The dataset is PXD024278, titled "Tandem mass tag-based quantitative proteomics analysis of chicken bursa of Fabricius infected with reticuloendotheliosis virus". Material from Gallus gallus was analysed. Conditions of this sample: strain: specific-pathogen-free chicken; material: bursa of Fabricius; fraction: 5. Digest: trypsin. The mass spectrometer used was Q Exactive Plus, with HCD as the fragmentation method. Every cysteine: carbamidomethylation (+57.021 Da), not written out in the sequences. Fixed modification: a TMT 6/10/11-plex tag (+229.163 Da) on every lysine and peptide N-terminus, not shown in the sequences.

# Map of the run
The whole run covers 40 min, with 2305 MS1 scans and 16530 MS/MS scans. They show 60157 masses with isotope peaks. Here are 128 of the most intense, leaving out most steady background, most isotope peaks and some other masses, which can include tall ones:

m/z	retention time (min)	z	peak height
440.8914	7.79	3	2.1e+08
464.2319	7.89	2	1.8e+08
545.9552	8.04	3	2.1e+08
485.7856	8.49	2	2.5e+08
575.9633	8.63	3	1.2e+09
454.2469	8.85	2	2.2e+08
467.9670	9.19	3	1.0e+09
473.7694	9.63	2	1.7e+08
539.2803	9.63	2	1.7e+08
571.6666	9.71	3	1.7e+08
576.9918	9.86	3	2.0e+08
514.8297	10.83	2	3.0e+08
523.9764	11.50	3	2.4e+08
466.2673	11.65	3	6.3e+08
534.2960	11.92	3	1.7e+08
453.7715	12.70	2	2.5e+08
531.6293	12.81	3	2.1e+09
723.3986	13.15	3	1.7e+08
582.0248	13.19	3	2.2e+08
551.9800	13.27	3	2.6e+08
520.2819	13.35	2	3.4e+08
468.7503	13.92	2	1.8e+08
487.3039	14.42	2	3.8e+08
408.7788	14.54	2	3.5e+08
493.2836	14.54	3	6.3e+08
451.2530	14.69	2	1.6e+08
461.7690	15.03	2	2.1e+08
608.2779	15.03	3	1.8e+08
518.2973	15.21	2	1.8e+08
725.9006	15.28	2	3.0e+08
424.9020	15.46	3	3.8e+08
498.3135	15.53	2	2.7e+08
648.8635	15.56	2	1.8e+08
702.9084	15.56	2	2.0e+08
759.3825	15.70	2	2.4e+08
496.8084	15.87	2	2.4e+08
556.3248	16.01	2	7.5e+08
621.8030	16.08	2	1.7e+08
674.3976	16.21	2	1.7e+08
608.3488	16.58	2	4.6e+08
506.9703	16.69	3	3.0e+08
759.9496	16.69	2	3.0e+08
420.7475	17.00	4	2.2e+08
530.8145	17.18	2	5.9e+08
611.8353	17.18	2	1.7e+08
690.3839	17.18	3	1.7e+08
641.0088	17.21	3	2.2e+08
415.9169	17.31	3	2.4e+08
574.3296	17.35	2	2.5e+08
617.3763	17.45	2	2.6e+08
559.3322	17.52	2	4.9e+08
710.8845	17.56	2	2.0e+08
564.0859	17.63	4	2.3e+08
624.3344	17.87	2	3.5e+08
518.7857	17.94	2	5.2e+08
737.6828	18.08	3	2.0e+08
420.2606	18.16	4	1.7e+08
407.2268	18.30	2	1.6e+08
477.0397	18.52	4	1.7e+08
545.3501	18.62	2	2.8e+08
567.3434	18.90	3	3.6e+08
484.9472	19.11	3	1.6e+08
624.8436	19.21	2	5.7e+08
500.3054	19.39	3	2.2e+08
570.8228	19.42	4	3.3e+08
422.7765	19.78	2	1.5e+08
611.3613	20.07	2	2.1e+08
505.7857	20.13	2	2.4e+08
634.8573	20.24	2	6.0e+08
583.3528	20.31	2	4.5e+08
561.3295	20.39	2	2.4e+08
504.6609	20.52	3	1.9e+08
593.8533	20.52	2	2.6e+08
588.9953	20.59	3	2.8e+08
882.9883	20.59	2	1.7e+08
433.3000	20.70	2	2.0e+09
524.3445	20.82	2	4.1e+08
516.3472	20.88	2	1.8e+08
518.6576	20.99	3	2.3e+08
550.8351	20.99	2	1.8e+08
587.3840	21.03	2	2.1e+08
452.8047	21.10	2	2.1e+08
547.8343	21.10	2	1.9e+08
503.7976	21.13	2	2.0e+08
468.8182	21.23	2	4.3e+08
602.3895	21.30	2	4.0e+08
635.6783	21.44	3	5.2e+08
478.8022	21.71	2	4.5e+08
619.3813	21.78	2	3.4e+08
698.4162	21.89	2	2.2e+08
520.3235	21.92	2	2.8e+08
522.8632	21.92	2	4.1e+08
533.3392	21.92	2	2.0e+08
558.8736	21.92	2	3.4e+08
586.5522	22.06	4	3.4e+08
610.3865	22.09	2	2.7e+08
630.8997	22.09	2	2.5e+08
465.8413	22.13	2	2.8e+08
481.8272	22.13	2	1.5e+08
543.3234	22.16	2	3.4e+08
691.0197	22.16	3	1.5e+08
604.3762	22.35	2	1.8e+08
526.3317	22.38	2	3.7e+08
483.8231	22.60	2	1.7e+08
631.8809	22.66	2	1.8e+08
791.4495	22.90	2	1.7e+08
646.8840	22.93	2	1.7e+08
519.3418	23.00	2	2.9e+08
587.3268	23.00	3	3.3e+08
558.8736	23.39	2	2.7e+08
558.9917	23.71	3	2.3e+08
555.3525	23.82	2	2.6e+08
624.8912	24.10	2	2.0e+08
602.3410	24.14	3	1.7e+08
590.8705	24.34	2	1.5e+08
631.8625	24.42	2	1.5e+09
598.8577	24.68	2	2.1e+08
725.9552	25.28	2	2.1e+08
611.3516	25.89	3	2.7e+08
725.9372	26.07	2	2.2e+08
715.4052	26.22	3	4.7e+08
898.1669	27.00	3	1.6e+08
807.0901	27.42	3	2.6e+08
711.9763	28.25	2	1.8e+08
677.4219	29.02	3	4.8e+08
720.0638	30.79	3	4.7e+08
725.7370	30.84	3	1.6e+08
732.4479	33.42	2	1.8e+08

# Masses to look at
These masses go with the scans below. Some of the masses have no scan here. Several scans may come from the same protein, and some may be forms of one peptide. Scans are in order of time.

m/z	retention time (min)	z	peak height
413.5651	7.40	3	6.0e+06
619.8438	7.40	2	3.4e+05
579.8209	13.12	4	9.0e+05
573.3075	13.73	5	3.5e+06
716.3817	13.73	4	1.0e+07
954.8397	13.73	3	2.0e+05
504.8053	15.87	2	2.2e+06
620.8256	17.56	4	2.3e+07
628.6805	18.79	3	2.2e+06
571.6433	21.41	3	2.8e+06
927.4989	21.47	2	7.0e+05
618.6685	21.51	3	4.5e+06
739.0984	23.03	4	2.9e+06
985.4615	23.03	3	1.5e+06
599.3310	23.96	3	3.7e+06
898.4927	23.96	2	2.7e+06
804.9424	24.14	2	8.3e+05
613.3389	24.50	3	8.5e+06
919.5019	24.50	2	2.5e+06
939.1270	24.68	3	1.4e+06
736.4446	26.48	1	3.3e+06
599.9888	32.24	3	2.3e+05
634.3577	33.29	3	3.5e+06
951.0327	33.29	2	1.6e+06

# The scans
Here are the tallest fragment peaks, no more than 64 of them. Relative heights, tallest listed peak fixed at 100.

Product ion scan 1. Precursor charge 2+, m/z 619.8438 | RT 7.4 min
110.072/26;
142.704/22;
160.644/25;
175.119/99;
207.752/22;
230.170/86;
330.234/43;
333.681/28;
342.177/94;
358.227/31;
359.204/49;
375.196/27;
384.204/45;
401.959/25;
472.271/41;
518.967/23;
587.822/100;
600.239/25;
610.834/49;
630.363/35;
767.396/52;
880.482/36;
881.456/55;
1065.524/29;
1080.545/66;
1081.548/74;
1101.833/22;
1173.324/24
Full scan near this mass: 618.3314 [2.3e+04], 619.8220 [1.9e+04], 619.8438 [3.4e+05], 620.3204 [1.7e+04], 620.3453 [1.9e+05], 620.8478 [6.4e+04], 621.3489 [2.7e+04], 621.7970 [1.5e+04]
Peak annotations: 175.119 -> y1, 359.204 -> y3, 630.363 -> y6, 881.456 -> y8, 358.227 -> b1, 472.271 -> b2, 333.681 -> b4(2+), 767.396 -> b5, 384.204 -> b5(2+), 880.482 -> b6, 342.177 -> y3-NH3, 375.196 -> b5-H2O(2+), 330.234 -> a1, 610.834 -> parent-H2O(2+), 110.072 -> imm(H), 230.170 -> tag ion
Peptide matches:
  QNHGTLPSR	99%
Protein: Basement membrane-specific heparan sulfate proteoglycan core protein (HSPG2, A0A8V0Z3S9)

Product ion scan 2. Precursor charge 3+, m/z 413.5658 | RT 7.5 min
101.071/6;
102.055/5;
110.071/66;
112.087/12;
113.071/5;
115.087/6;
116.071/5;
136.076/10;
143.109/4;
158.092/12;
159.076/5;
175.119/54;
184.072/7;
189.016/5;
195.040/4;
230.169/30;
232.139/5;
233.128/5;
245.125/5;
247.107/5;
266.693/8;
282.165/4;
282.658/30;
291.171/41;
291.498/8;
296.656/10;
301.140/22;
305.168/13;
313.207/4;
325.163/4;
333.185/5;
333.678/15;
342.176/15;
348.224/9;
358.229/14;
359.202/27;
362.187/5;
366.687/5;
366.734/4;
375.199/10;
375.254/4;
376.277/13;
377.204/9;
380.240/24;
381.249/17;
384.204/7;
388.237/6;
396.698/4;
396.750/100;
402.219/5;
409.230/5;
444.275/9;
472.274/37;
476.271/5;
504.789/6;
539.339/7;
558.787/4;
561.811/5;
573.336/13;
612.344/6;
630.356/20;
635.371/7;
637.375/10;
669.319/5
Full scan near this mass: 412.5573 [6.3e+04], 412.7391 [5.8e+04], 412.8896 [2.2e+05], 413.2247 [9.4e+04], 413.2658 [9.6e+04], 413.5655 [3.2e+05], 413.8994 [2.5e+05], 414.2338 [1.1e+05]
The same neutral mass as scan 1, at another charge and at about the same time. The peaks in common include that scan's b1, b2, b4(2+), b5(2+), y1, y3 and y6.
Peak annotations: 175.119 -> y1, 359.202 -> y3, 573.336 -> y5, 630.356 -> y6, 358.229 -> b1, 472.274 -> b2, 305.168 -> b3(2+), 333.678 -> b4(2+), 384.204 -> b5(2+), 158.092 -> y1-NH3, 245.125 -> y2-NH3, 342.176 -> y3-NH3, 612.344 -> y6-H2O, 296.656 -> b3-NH3(2+), 325.163 -> b4-NH3(2+), 375.199 -> b5-H2O(2+), 444.275 -> a2, 159.076 -> internal GT, 101.071 -> imm(Q), 110.071 -> imm(H), 112.087 -> imm(R-NH3), 230.169 -> tag ion
Peptide matches:
  QNHGTLPSR	99%
Protein: Basement membrane-specific heparan sulfate proteoglycan core protein (HSPG2, A0A8V0Z3S9)

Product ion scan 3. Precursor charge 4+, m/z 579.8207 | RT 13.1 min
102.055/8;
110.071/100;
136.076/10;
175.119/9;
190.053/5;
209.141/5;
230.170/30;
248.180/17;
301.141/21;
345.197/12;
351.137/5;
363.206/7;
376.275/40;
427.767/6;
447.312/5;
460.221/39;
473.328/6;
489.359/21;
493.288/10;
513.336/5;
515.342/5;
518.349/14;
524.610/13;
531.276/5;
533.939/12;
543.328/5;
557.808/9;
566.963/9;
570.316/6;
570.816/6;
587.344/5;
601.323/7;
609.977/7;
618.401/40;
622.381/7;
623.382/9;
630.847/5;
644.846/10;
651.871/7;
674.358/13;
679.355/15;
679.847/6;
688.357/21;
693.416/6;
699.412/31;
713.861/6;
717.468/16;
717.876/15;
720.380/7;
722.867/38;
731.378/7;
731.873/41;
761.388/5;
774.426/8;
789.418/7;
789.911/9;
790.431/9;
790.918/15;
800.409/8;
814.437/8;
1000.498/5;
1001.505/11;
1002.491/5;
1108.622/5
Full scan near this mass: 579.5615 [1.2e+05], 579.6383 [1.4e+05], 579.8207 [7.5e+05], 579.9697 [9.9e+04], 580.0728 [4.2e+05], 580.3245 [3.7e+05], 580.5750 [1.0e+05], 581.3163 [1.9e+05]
Peak annotations: 376.275 -> y1, 489.359 -> y2, 618.401 -> y3, 717.468 -> y4, 427.767 -> y5(2+), 493.288 -> b5(2+), 557.808 -> b6(2+), 601.323 -> b7(2+), 644.846 -> b8(2+), 688.357 -> b9(2+), 731.873 -> b10(2+), 800.409 -> b11(2+), 533.939 -> b11(3+), 566.963 -> b12(3+), 609.977 -> b13(3+), 679.355 -> b9-H2O(2+), 679.847 -> b9-NH3(2+), 722.867 -> b10-H2O(2+), 102.055 -> imm(E), 110.071 -> imm(H), 230.170 -> tag ion
Peptide matches:
  GKPEDESSSSHVEIK	99%
Protein: Family with sequence similarity 129 member A (FAM129A, A0A8V0YCB0)

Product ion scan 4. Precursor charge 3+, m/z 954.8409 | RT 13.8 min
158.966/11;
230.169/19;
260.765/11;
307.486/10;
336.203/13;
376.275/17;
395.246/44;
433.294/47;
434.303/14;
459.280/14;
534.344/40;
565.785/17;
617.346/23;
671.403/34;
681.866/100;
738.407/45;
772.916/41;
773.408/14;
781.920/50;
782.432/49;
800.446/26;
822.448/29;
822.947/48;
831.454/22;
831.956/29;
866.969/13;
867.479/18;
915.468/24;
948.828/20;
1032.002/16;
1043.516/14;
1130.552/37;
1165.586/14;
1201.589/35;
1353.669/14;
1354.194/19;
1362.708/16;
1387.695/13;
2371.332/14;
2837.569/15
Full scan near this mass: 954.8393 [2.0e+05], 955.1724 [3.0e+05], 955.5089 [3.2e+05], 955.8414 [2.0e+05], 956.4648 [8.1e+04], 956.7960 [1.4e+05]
Peak annotations: 376.275 -> y1, 433.294 -> y2, 534.344 -> y3, 671.403 -> y4, 336.203 -> y4(2+), 800.446 -> y5, 915.468 -> y6, 1043.516 -> y7, 1130.552 -> y8, 565.785 -> y8(2+), 1201.589 -> y9, 1387.695 -> y11, 395.246 -> b3(2+), 459.280 -> b4(2+), 617.346 -> b8(2+), 1362.708 -> b9, 681.866 -> b9(2+), 738.407 -> b10(2+), 781.920 -> b11(2+), 831.454 -> b12(2+), 866.969 -> b13(2+), 782.432 -> y5-H2O, 772.916 -> b11-H2O(2+), 773.408 -> b11-NH3(2+), 822.448 -> b12-H2O(2+), 822.947 -> b12-NH3(2+), 948.828 -> parent-H2O(3+), 230.169 -> tag ion, 831.956 -> b12(2+) isotope
Peptide matches:
  SKDQGASTEISVASQDEHTGK	99%
Protein: Family with sequence similarity 129 member A (FAM129A, A0A8V0YCB0)

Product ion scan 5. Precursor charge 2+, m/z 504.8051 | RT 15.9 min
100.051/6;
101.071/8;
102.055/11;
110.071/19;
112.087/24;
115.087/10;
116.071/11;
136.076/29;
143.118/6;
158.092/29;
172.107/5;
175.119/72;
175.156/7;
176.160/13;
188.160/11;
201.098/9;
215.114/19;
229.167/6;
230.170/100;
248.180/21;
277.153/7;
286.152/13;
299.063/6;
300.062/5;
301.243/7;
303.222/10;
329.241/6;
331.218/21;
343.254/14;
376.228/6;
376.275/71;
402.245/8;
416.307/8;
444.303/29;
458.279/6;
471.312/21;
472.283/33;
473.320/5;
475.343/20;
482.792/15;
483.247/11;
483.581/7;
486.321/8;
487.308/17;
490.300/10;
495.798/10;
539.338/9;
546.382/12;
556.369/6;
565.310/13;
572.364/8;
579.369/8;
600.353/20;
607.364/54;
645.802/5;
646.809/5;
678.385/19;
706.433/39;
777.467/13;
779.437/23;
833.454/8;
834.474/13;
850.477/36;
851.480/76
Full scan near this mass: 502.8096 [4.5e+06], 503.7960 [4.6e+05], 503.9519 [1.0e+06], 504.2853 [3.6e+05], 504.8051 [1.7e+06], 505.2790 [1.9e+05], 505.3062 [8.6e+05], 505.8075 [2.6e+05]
Peak annotations: 175.119 -> y1, 402.245 -> y4, 565.310 -> y5, 331.218 -> b1, 444.303 -> b2, 607.364 -> b3, 706.433 -> b4, 777.467 -> b5, 158.092 -> y1-NH3, 215.114 -> y2-NH3, 286.152 -> y3-NH3, 303.222 -> a1, 416.307 -> a2, 579.369 -> a3, 495.798 -> parent-H2O(2+), 112.087 -> imm(R-NH3), 136.076 -> imm(Y), 230.170 -> tag ion
Peptide matches:
  TLYVAGR	99%
Protein: Phosphatidate cytidylyltransferase, mitochondrial (TAMM41, A0A8V1ADM0)

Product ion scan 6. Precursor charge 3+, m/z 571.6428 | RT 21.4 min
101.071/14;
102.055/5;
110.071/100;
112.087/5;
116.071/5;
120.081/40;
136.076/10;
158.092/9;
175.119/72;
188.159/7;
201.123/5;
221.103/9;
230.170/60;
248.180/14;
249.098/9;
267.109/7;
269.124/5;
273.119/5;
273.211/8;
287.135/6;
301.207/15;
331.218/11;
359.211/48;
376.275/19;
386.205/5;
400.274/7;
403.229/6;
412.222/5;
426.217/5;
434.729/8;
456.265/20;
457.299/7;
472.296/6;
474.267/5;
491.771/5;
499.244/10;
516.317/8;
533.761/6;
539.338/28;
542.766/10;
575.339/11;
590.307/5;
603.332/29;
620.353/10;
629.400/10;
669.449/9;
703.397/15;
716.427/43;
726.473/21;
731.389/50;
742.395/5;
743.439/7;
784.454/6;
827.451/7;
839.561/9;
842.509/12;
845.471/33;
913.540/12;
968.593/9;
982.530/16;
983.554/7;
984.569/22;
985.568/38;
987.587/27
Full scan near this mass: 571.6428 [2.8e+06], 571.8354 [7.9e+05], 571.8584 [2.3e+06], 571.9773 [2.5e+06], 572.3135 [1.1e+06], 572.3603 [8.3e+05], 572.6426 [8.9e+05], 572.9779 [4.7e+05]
Peak annotations: 175.119 -> y1, 403.229 -> y3, 516.317 -> y4, 629.400 -> y5, 716.427 -> y6, 845.471 -> y7, 982.530 -> y8, 491.771 -> y8(2+), 359.211 -> b1, 456.265 -> b2, 603.332 -> b3, 731.389 -> b4, 434.729 -> b5(2+), 499.244 -> b6(2+), 542.766 -> b7(2+), 158.092 -> y1-NH3, 273.119 -> y2-NH3, 386.205 -> y3-NH3, 827.451 -> y7-H2O, 426.217 -> b5-NH3(2+), 533.761 -> b7-H2O(2+), 590.307 -> b8-H2O(2+), 331.218 -> a1, 575.339 -> a3, 703.397 -> a4, 201.123 -> internal SL, 249.098 -> internal HE-H2O, 267.109 -> internal HE, 101.071 -> imm(Q), 102.055 -> imm(E), 110.071 -> imm(H), 112.087 -> imm(R-NH3), 120.081 -> imm(F), 230.170 -> tag ion
Peptide matches:
  EPFQHESLLIDR	99%
Protein: RAD54-like 2 (S. cerevisiae) (RAD54L2, A0A8V1ABD1)

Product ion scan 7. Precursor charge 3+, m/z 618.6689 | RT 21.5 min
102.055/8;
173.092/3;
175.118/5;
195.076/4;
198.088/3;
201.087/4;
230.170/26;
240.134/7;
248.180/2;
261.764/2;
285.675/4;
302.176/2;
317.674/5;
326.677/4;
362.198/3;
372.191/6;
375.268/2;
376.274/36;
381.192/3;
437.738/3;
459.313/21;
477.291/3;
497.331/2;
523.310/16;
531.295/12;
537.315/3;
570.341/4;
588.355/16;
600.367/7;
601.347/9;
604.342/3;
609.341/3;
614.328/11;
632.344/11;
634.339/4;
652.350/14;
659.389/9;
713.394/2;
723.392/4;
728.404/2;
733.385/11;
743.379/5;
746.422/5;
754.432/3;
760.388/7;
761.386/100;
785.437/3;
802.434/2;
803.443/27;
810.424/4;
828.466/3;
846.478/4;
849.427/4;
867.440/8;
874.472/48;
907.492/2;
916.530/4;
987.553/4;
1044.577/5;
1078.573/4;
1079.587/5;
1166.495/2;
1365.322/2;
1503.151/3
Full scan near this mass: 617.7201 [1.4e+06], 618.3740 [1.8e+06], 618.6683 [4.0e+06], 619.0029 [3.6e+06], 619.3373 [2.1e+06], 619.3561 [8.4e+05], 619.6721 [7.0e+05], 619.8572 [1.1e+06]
Peak annotations: 376.274 -> y1, 523.310 -> y2, 652.350 -> y3, 326.677 -> y3(2+), 723.392 -> y4, 362.198 -> y4(2+), 810.424 -> y5, 867.440 -> y6, 531.295 -> b3, 632.344 -> b4, 761.386 -> b5, 874.472 -> b6, 987.553 -> b7, 1044.577 -> b8, 459.313 -> y2-CH4SO, 588.355 -> y3-CH4SO, 634.339 -> y3-H2O, 317.674 -> y3-H2O(2+), 659.389 -> y4-CH4SO, 746.422 -> y5-CH4SO, 803.443 -> y6-CH4SO, 849.427 -> y6-H2O, 916.530 -> y7-CH4SO, 614.328 -> b4-H2O, 743.379 -> b5-H2O, 846.478 -> a6, 173.092 -> internal AE-CO, 201.087 -> internal AE, 102.055 -> imm(E), 230.170 -> tag ion
Peptide matches:
  TAETEILGSAEM(ox)K	99%
Protein: Family with sequence similarity 129 member A (FAM129A, A0A8V0YCB0)

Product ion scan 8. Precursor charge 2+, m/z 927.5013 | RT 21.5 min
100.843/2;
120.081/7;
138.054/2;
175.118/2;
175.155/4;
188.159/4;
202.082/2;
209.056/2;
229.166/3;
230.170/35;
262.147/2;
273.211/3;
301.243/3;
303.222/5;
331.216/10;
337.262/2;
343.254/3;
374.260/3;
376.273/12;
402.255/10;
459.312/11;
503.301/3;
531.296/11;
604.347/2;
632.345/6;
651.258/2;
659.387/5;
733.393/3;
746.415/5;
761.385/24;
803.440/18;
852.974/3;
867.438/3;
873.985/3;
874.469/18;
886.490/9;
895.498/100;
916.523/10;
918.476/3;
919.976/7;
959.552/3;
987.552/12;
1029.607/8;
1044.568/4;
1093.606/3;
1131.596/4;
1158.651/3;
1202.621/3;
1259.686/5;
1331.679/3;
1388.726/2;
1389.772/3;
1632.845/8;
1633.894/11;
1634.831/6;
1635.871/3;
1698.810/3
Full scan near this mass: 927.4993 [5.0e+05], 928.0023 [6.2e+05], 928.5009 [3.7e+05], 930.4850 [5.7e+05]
The same neutral mass as scan 7, at another charge and at about the same time. Recurring here: scan 7's b3, b4, b5, b6, b7, b8, y1 and y6.
Peak annotations: 376.273 -> y1, 867.438 -> y6, 1093.606 -> y8, 331.216 -> b1, 402.255 -> b2, 531.296 -> b3, 632.345 -> b4, 761.385 -> b5, 874.469 -> b6, 987.552 -> b7, 1044.568 -> b8, 1131.596 -> b9, 1331.679 -> b11, 459.312 -> y2-CH4SO, 659.387 -> y4-CH4SO, 746.415 -> y5-CH4SO, 803.440 -> y6-CH4SO, 916.523 -> y7-CH4SO, 1029.607 -> y8-CH4SO, 1158.651 -> y9-CH4SO, 303.222 -> a1, 374.260 -> a2, 503.301 -> a3, 604.347 -> a4, 733.393 -> a5, 959.552 -> a7, 895.498 -> parent-CH4SO(2+), 918.476 -> parent-H2O(2+), 230.170 -> tag ion
Peptide matches:
  TAETEILGSAEM(ox)K	99%
Protein: Family with sequence similarity 129 member A (FAM129A, A0A8V0YCB0)

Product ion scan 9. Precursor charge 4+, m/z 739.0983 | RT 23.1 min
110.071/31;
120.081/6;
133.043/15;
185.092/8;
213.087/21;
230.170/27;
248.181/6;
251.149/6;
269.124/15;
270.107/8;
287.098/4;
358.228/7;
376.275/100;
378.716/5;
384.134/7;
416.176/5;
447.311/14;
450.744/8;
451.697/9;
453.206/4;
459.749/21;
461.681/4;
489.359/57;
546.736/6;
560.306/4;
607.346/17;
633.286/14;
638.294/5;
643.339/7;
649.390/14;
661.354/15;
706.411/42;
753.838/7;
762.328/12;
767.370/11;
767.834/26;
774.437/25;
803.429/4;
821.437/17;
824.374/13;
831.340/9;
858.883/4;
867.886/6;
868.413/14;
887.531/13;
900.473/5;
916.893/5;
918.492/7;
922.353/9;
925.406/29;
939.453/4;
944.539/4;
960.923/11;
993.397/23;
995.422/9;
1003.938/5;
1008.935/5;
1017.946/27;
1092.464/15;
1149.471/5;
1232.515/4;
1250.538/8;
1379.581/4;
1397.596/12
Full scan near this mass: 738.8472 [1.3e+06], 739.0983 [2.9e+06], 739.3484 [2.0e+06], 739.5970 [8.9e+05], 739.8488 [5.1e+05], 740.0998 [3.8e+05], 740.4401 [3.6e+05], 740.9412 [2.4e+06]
Peak annotations: 376.275 -> y1, 489.359 -> y2, 649.390 -> y3, 706.411 -> y4, 821.437 -> y5, 918.492 -> y6, 459.749 -> y6(2+), 358.228 -> b1, 633.286 -> b3, 762.328 -> b4, 922.353 -> b5, 993.397 -> b6, 1092.464 -> b7, 1250.538 -> b9, 1397.596 -> b10, 767.834 -> b11(2+), 824.374 -> b12(2+), 867.886 -> b13(2+), 925.406 -> b14(2+), 960.923 -> b15(2+), 1017.946 -> b16(2+), 1232.515 -> b20(2+), 803.429 -> y5-H2O, 900.473 -> y6-H2O, 450.744 -> y6-H2O(2+), 1379.581 -> b10-H2O, 858.883 -> b13-H2O(2+), 916.893 -> b14-NH3(2+), 1008.935 -> b16-H2O(2+), 185.092 -> internal PD-CO, 213.087 -> internal PD, 251.149 -> internal HL, 270.107 -> internal PDG, 453.206 -> internal HLSD, 110.071 -> imm(H), 120.081 -> imm(F), 133.043 -> imm(C(cam)), 230.170 -> tag ion
Peptide matches:
  QCDECAVGTFHLSDANPDGCLK via the M+1 peak	99%
Protein: Basement membrane-specific heparan sulfate proteoglycan core protein (HSPG2, A0A8V0Z3S9)

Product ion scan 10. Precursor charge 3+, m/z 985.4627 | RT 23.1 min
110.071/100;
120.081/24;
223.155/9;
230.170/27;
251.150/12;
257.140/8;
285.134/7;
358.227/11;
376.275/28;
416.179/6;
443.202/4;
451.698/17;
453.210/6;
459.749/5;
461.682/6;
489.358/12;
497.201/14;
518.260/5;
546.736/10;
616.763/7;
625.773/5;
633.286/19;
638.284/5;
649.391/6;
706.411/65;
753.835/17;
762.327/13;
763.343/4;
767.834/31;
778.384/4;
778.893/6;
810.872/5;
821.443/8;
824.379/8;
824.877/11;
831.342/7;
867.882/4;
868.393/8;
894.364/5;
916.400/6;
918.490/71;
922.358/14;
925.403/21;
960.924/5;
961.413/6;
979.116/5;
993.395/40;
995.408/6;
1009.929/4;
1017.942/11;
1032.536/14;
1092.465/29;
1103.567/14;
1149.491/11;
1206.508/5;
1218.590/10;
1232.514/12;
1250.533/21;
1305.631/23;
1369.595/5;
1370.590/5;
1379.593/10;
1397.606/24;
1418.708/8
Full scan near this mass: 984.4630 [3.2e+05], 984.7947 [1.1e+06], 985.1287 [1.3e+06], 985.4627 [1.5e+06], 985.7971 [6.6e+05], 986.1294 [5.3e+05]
Peak annotations: 376.275 -> y1, 489.358 -> y2, 649.391 -> y3, 706.411 -> y4, 821.443 -> y5, 918.490 -> y6, 459.749 -> y6(2+), 1032.536 -> y7, 1103.567 -> y8, 1218.590 -> y9, 1305.631 -> y10, 1418.708 -> y11, 778.384 -> y12(2+), 358.227 -> b1, 518.260 -> b2, 633.286 -> b3, 762.327 -> b4, 922.358 -> b5, 993.395 -> b6, 1092.465 -> b7, 1149.491 -> b8, 1250.533 -> b9, 1397.606 -> b10, 767.834 -> b11(2+), 824.379 -> b12(2+), 867.882 -> b13(2+), 925.403 -> b14(2+), 960.924 -> b15(2+), 1017.942 -> b16(2+), 1232.514 -> b20(2+), 1379.593 -> b10-H2O, 916.400 -> b14-H2O(2+), 894.364 -> a5, 979.116 -> parent-NH3(3+), 223.155 -> internal HL-CO, 251.150 -> internal HL, 257.140 -> internal FH-CO, 285.134 -> internal FH, 443.202 -> internal GTFH, 453.210 -> internal HLSD, 110.071 -> imm(H), 120.081 -> imm(F), 230.170 -> tag ion, 824.877 -> b12(2+) isotope
Peptide matches:
  QCDECAVGTFHLSDANPDGCLK via the M+2 peak	99%
Protein: Basement membrane-specific heparan sulfate proteoglycan core protein (HSPG2, A0A8V0Z3S9)

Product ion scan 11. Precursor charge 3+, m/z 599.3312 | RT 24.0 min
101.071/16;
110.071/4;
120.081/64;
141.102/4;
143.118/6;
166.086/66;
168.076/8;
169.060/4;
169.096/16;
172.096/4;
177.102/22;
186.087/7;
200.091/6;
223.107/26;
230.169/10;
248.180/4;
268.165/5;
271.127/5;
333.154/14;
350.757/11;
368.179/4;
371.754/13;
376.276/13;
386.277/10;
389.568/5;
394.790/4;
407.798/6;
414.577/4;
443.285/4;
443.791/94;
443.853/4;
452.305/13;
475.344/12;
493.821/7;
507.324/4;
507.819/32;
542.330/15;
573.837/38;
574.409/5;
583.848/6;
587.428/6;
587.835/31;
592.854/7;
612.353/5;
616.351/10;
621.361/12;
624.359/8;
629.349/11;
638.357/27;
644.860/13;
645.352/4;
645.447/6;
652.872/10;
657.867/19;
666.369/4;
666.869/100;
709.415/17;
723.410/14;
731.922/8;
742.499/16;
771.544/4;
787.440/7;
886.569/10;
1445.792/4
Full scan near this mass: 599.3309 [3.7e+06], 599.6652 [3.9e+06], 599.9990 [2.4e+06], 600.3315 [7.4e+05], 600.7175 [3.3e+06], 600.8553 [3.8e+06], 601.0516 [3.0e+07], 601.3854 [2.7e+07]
Peak annotations: 166.086 -> y1, 223.107 -> y2, 587.428 -> b1, 350.757 -> b2(2+), 771.544 -> b3, 386.277 -> b3(2+), 886.569 -> b4, 443.791 -> b4(2+), 507.819 -> b5(2+), 587.835 -> b6(2+), 638.357 -> b7(2+), 666.869 -> b8(2+), 723.410 -> b9(2+), 787.440 -> b10(2+), 333.154 -> y3-H2O, 629.349 -> b7-H2O(2+), 657.867 -> b8-H2O(2+), 186.087 -> internal QG, 101.071 -> imm(Q), 120.081 -> imm(F), 230.169 -> tag ion
Peptide matches:
  KLADQCTGLQGF	99%
Protein: Tubulin alpha-1A chain (TUBA1A, P02552) (or a close relative)

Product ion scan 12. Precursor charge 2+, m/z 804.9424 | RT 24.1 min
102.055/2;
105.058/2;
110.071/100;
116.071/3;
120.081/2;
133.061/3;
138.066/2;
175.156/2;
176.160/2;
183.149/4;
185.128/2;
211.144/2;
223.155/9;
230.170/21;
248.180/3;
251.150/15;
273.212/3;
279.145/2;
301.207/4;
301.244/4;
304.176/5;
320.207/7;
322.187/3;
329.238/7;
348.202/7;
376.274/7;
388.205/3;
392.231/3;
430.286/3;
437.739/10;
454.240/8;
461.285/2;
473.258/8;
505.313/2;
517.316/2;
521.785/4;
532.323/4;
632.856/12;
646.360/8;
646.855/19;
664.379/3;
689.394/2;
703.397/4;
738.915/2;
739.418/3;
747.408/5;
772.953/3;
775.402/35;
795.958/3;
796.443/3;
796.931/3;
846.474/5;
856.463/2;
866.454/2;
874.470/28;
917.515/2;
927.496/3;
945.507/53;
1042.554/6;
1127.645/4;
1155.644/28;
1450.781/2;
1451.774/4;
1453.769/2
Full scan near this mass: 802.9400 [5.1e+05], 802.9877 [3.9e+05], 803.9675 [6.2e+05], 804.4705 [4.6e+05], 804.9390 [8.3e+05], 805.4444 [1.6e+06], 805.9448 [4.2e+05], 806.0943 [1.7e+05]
Peak annotations: 133.061 -> y1, 454.240 -> y4, 664.379 -> y6, 329.238 -> b1, 430.286 -> b2, 517.316 -> b3, 646.360 -> b4, 775.402 -> b5, 874.470 -> b6, 945.507 -> b7, 1042.554 -> b8, 1155.644 -> b9, 646.855 -> b10(2+), 703.397 -> b11(2+), 738.915 -> b12(2+), 473.258 -> y9-H2O(2+), 856.463 -> b6-H2O, 927.496 -> b7-H2O, 301.244 -> a1, 747.408 -> a5, 846.474 -> a6, 917.515 -> a7, 1127.645 -> a9, 183.149 -> internal PL-CO, 185.128 -> internal LA, 211.144 -> internal PL, 223.155 -> internal LH-CO, 251.150 -> internal LH, 322.187 -> internal HLA, 348.202 -> internal PLH, 461.285 -> internal PLHL, 532.323 -> internal PLHLA, 102.055 -> imm(E), 110.071 -> imm(H), 230.170 -> tag ion, 739.418 -> b12(2+) isotope
Peptide matches:
  VTSEEVAPLHLAN	99%
Protein: Basement membrane-specific heparan sulfate proteoglycan core protein (HSPG2, A0A8V0Z3S9)

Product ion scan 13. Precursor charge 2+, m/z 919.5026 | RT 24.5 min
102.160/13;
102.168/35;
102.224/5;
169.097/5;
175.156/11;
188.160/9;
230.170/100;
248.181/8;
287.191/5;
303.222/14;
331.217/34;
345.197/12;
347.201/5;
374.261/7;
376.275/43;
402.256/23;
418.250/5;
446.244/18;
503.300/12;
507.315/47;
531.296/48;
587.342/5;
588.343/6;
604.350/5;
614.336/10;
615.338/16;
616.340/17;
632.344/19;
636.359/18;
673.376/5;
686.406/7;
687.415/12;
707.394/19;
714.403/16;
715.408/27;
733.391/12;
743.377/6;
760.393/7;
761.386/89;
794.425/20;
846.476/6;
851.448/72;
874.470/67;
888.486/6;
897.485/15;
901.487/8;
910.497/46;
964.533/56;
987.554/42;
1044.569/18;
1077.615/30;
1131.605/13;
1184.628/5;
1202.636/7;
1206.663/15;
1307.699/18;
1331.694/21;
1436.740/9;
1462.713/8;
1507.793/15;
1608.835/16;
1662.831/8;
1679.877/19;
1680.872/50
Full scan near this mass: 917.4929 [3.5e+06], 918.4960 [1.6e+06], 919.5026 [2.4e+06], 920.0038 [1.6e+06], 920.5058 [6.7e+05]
Relative to scan 7, this peptide measures about 15.99 Da lighter. Recurring here: scan 7's b3, b4, b5, b6, b7, b8 and y1. Shifted by that mass: that scan's y2 to 507.315, y3 to 636.359, y4 to 707.394, y5 to 794.425, y6 to 851.448.
Peak annotations: 376.275 -> y1, 507.315 -> y2, 636.359 -> y3, 707.394 -> y4, 794.425 -> y5, 851.448 -> y6, 964.533 -> y7, 1077.615 -> y8, 1206.663 -> y9, 1307.699 -> y10, 1436.740 -> y11, 1507.793 -> y12, 331.217 -> b1, 402.256 -> b2, 531.296 -> b3, 632.344 -> b4, 761.386 -> b5, 874.470 -> b6, 987.554 -> b7, 1044.569 -> b8, 1131.605 -> b9, 1202.636 -> b10, 1331.694 -> b11, 1462.713 -> b12, 614.336 -> b4-H2O, 743.377 -> b5-H2O, 1184.628 -> b10-H2O, 303.222 -> a1, 374.261 -> a2, 503.300 -> a3, 604.350 -> a4, 733.391 -> a5, 846.476 -> a6, 910.497 -> parent-H2O(2+), 230.170 -> tag ion
Peptide matches:
  TAETEILGSAEMK	99%
Protein: Family with sequence similarity 129 member A (FAM129A, A0A8V0YCB0)

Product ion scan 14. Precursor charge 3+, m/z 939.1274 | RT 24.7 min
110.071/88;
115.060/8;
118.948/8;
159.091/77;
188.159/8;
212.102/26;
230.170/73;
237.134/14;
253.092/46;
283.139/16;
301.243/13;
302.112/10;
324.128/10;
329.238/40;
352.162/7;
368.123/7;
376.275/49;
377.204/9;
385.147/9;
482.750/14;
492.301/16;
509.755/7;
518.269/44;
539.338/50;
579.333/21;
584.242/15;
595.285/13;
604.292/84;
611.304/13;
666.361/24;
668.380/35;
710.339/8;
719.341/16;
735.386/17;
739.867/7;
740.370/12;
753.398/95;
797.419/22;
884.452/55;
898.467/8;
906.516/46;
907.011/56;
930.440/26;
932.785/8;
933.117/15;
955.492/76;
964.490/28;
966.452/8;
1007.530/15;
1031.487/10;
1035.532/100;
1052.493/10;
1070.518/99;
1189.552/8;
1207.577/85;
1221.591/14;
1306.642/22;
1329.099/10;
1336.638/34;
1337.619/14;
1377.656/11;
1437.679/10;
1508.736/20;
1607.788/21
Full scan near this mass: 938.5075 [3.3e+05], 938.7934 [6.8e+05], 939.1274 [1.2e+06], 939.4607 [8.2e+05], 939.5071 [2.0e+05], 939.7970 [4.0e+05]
Peak annotations: 376.275 -> y1, 539.338 -> y2, 668.380 -> y3, 797.419 -> y4, 884.452 -> y5, 955.492 -> y6, 1070.518 -> y7, 1207.577 -> y8, 604.292 -> y8(2+), 1306.642 -> y9, 739.867 -> y11(2+), 1031.487 -> y16(2+), 329.238 -> b1, 492.301 -> b2, 579.333 -> b3, 666.361 -> b4, 753.398 -> b5, 964.490 -> b7, 1035.532 -> b8, 1336.638 -> b10, 1437.679 -> b11, 1607.788 -> b13, 930.440 -> b15(2+), 595.285 -> y8-H2O(2+), 735.386 -> b5-H2O, 301.243 -> a1, 1007.530 -> a8, 932.785 -> parent-H2O(3+), 933.117 -> parent-NH3(3+), 212.102 -> internal PN, 237.134 -> internal VH, 253.092 -> internal HD, 283.139 -> internal PNA, 302.112 -> internal WD, 324.128 -> internal HDA, 352.162 -> internal VHD, 584.242 -> internal PNAWD, 110.071 -> imm(H), 159.091 -> imm(W), 230.170 -> tag ion, 740.370 -> y11(2+) isotope
Peptide matches:
  VYSSSPNAWDTAVHDASEEYK via the M+1 peak	99%
Protein: Transmembrane protein 222 (TMEM222, A0A8V0YZH1)

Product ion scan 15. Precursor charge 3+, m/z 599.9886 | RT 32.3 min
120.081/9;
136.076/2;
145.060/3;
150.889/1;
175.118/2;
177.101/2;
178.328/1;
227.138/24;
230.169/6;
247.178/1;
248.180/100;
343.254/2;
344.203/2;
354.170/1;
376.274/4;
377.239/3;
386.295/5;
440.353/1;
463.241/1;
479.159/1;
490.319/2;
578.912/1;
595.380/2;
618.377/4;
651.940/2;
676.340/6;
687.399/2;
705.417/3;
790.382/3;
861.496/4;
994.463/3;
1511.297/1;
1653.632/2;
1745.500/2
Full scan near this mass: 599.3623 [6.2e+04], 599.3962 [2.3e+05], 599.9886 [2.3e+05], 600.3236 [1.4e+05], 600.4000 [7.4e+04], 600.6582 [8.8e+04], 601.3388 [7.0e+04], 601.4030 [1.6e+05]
Peak annotations: 175.118 -> y1, 676.340 -> y5, 790.382 -> y6, 994.463 -> y8, 377.239 -> b1, 490.319 -> b2, 618.377 -> b3, 705.417 -> b4, 861.496 -> b6, 687.399 -> b4-H2O, 120.081 -> imm(F), 230.169 -> tag ion
Peptide matches:
  FLQSVGFNPFQER	99%
Protein: RAD54-like 2 (S. cerevisiae) (RAD54L2, A0A8V1ABD1)

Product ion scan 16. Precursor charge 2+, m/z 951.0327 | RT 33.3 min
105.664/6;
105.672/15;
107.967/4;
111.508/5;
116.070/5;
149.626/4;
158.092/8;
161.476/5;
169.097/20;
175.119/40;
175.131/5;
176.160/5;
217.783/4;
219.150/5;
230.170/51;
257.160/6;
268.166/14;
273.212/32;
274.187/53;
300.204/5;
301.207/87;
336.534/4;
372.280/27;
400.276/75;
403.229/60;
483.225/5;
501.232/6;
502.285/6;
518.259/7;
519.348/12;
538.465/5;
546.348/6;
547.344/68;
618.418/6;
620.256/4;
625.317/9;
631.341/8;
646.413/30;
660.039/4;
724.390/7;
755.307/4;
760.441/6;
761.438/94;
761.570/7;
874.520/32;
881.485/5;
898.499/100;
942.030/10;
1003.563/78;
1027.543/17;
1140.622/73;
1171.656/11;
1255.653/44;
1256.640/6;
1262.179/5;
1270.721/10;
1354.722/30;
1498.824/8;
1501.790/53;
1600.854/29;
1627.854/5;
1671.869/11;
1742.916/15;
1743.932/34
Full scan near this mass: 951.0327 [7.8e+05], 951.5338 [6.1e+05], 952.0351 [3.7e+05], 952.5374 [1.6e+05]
Peak annotations: 175.119 -> y1, 274.187 -> y2, 403.229 -> y3, 518.259 -> y4, 631.341 -> y5, 898.499 -> y8, 1027.543 -> y9, 1140.622 -> y10, 1255.653 -> y11, 1354.722 -> y12, 1501.790 -> y13, 1600.854 -> y14, 301.207 -> b1, 400.276 -> b2, 547.344 -> b3, 646.413 -> b4, 761.438 -> b5, 874.520 -> b6, 1003.563 -> b7, 1171.656 -> b9, 1270.721 -> b10, 1498.824 -> b12, 158.092 -> y1-NH3, 257.160 -> y2-NH3, 501.232 -> y4-NH3, 273.212 -> a1, 372.280 -> a2, 519.348 -> a3, 618.418 -> a4, 942.030 -> parent-H2O(2+), 169.097 -> internal PA, 268.166 -> internal PAV, 625.317 -> internal PAVIDE, 230.170 -> tag ion
Peptide matches:
  AVFVDLEPAVIDEVR	99%
Protein: a variant or close relative of Tubulin alpha-1A chain (TUBA1A, P02552)

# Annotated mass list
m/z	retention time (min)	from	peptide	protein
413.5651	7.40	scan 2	QNHGTLPSR	HSPG2
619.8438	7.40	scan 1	QNHGTLPSR	HSPG2
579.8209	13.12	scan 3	GKPEDESSSSHVEIK	FAM129A
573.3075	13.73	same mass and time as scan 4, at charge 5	SKDQGASTEISVASQDEHTGK	FAM129A
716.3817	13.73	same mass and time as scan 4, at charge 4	SKDQGASTEISVASQDEHTGK	FAM129A
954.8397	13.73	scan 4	SKDQGASTEISVASQDEHTGK	FAM129A
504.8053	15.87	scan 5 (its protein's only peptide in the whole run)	TLYVAGR	TAMM41 (rests on one peptide)
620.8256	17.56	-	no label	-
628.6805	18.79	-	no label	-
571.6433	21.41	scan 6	EPFQHESLLIDR	RAD54L2
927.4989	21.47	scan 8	TAETEILGSAEM(ox)K	FAM129A
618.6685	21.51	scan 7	TAETEILGSAEM(ox)K	FAM129A
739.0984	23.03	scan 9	QCDECAVGTFHLSDANPDGCLK via the M+1 peak	HSPG2
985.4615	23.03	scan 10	QCDECAVGTFHLSDANPDGCLK via the M+2 peak	HSPG2
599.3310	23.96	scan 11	KLADQCTGLQGF	TUBA1A (or a close relative)
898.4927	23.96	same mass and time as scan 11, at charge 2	KLADQCTGLQGF	TUBA1A (or a close relative)
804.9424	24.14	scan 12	VTSEEVAPLHLAN	HSPG2
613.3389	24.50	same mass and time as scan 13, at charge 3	TAETEILGSAEMK	FAM129A
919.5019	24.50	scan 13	TAETEILGSAEMK	FAM129A
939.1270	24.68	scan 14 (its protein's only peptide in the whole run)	VYSSSPNAWDTAVHDASEEYK via the M+1 peak	TMEM222 (rests on one peptide)
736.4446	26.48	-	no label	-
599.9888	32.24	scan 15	FLQSVGFNPFQER	RAD54L2
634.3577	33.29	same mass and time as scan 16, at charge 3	AVFVDLEPAVIDEVR	a variant or close relative of TUBA1A
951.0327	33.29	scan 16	AVFVDLEPAVIDEVR	a variant or close relative of TUBA1A

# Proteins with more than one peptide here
- Scans 1, 2, 9, 10 and 12: 3 peptides of Basement membrane-specific heparan sulfate proteoglycan core protein (HSPG2, A0A8V0Z3S9). These scans cover residues 889-910, 932-944 and 1791-1799 of its 4167 residues.
- Scans 3, 4, 7, 8 and 13: 3 peptides of Family with sequence similarity 129 member A (FAM129A, A0A8V0YCB0). These scans cover residues 813-825, 855-875 and 1122-1136 of its 1160 residues.
- Scans 6 and 15: 2 peptides of RAD54-like 2 (S. cerevisiae) (RAD54L2, A0A8V1ABD1). These scans cover residues 692-704 and 953-964 of its 1351 residues.
- Scans 11 and 16: 2 peptides of Tubulin alpha-1A chain (TUBA1A, P02552) or of its close relatives.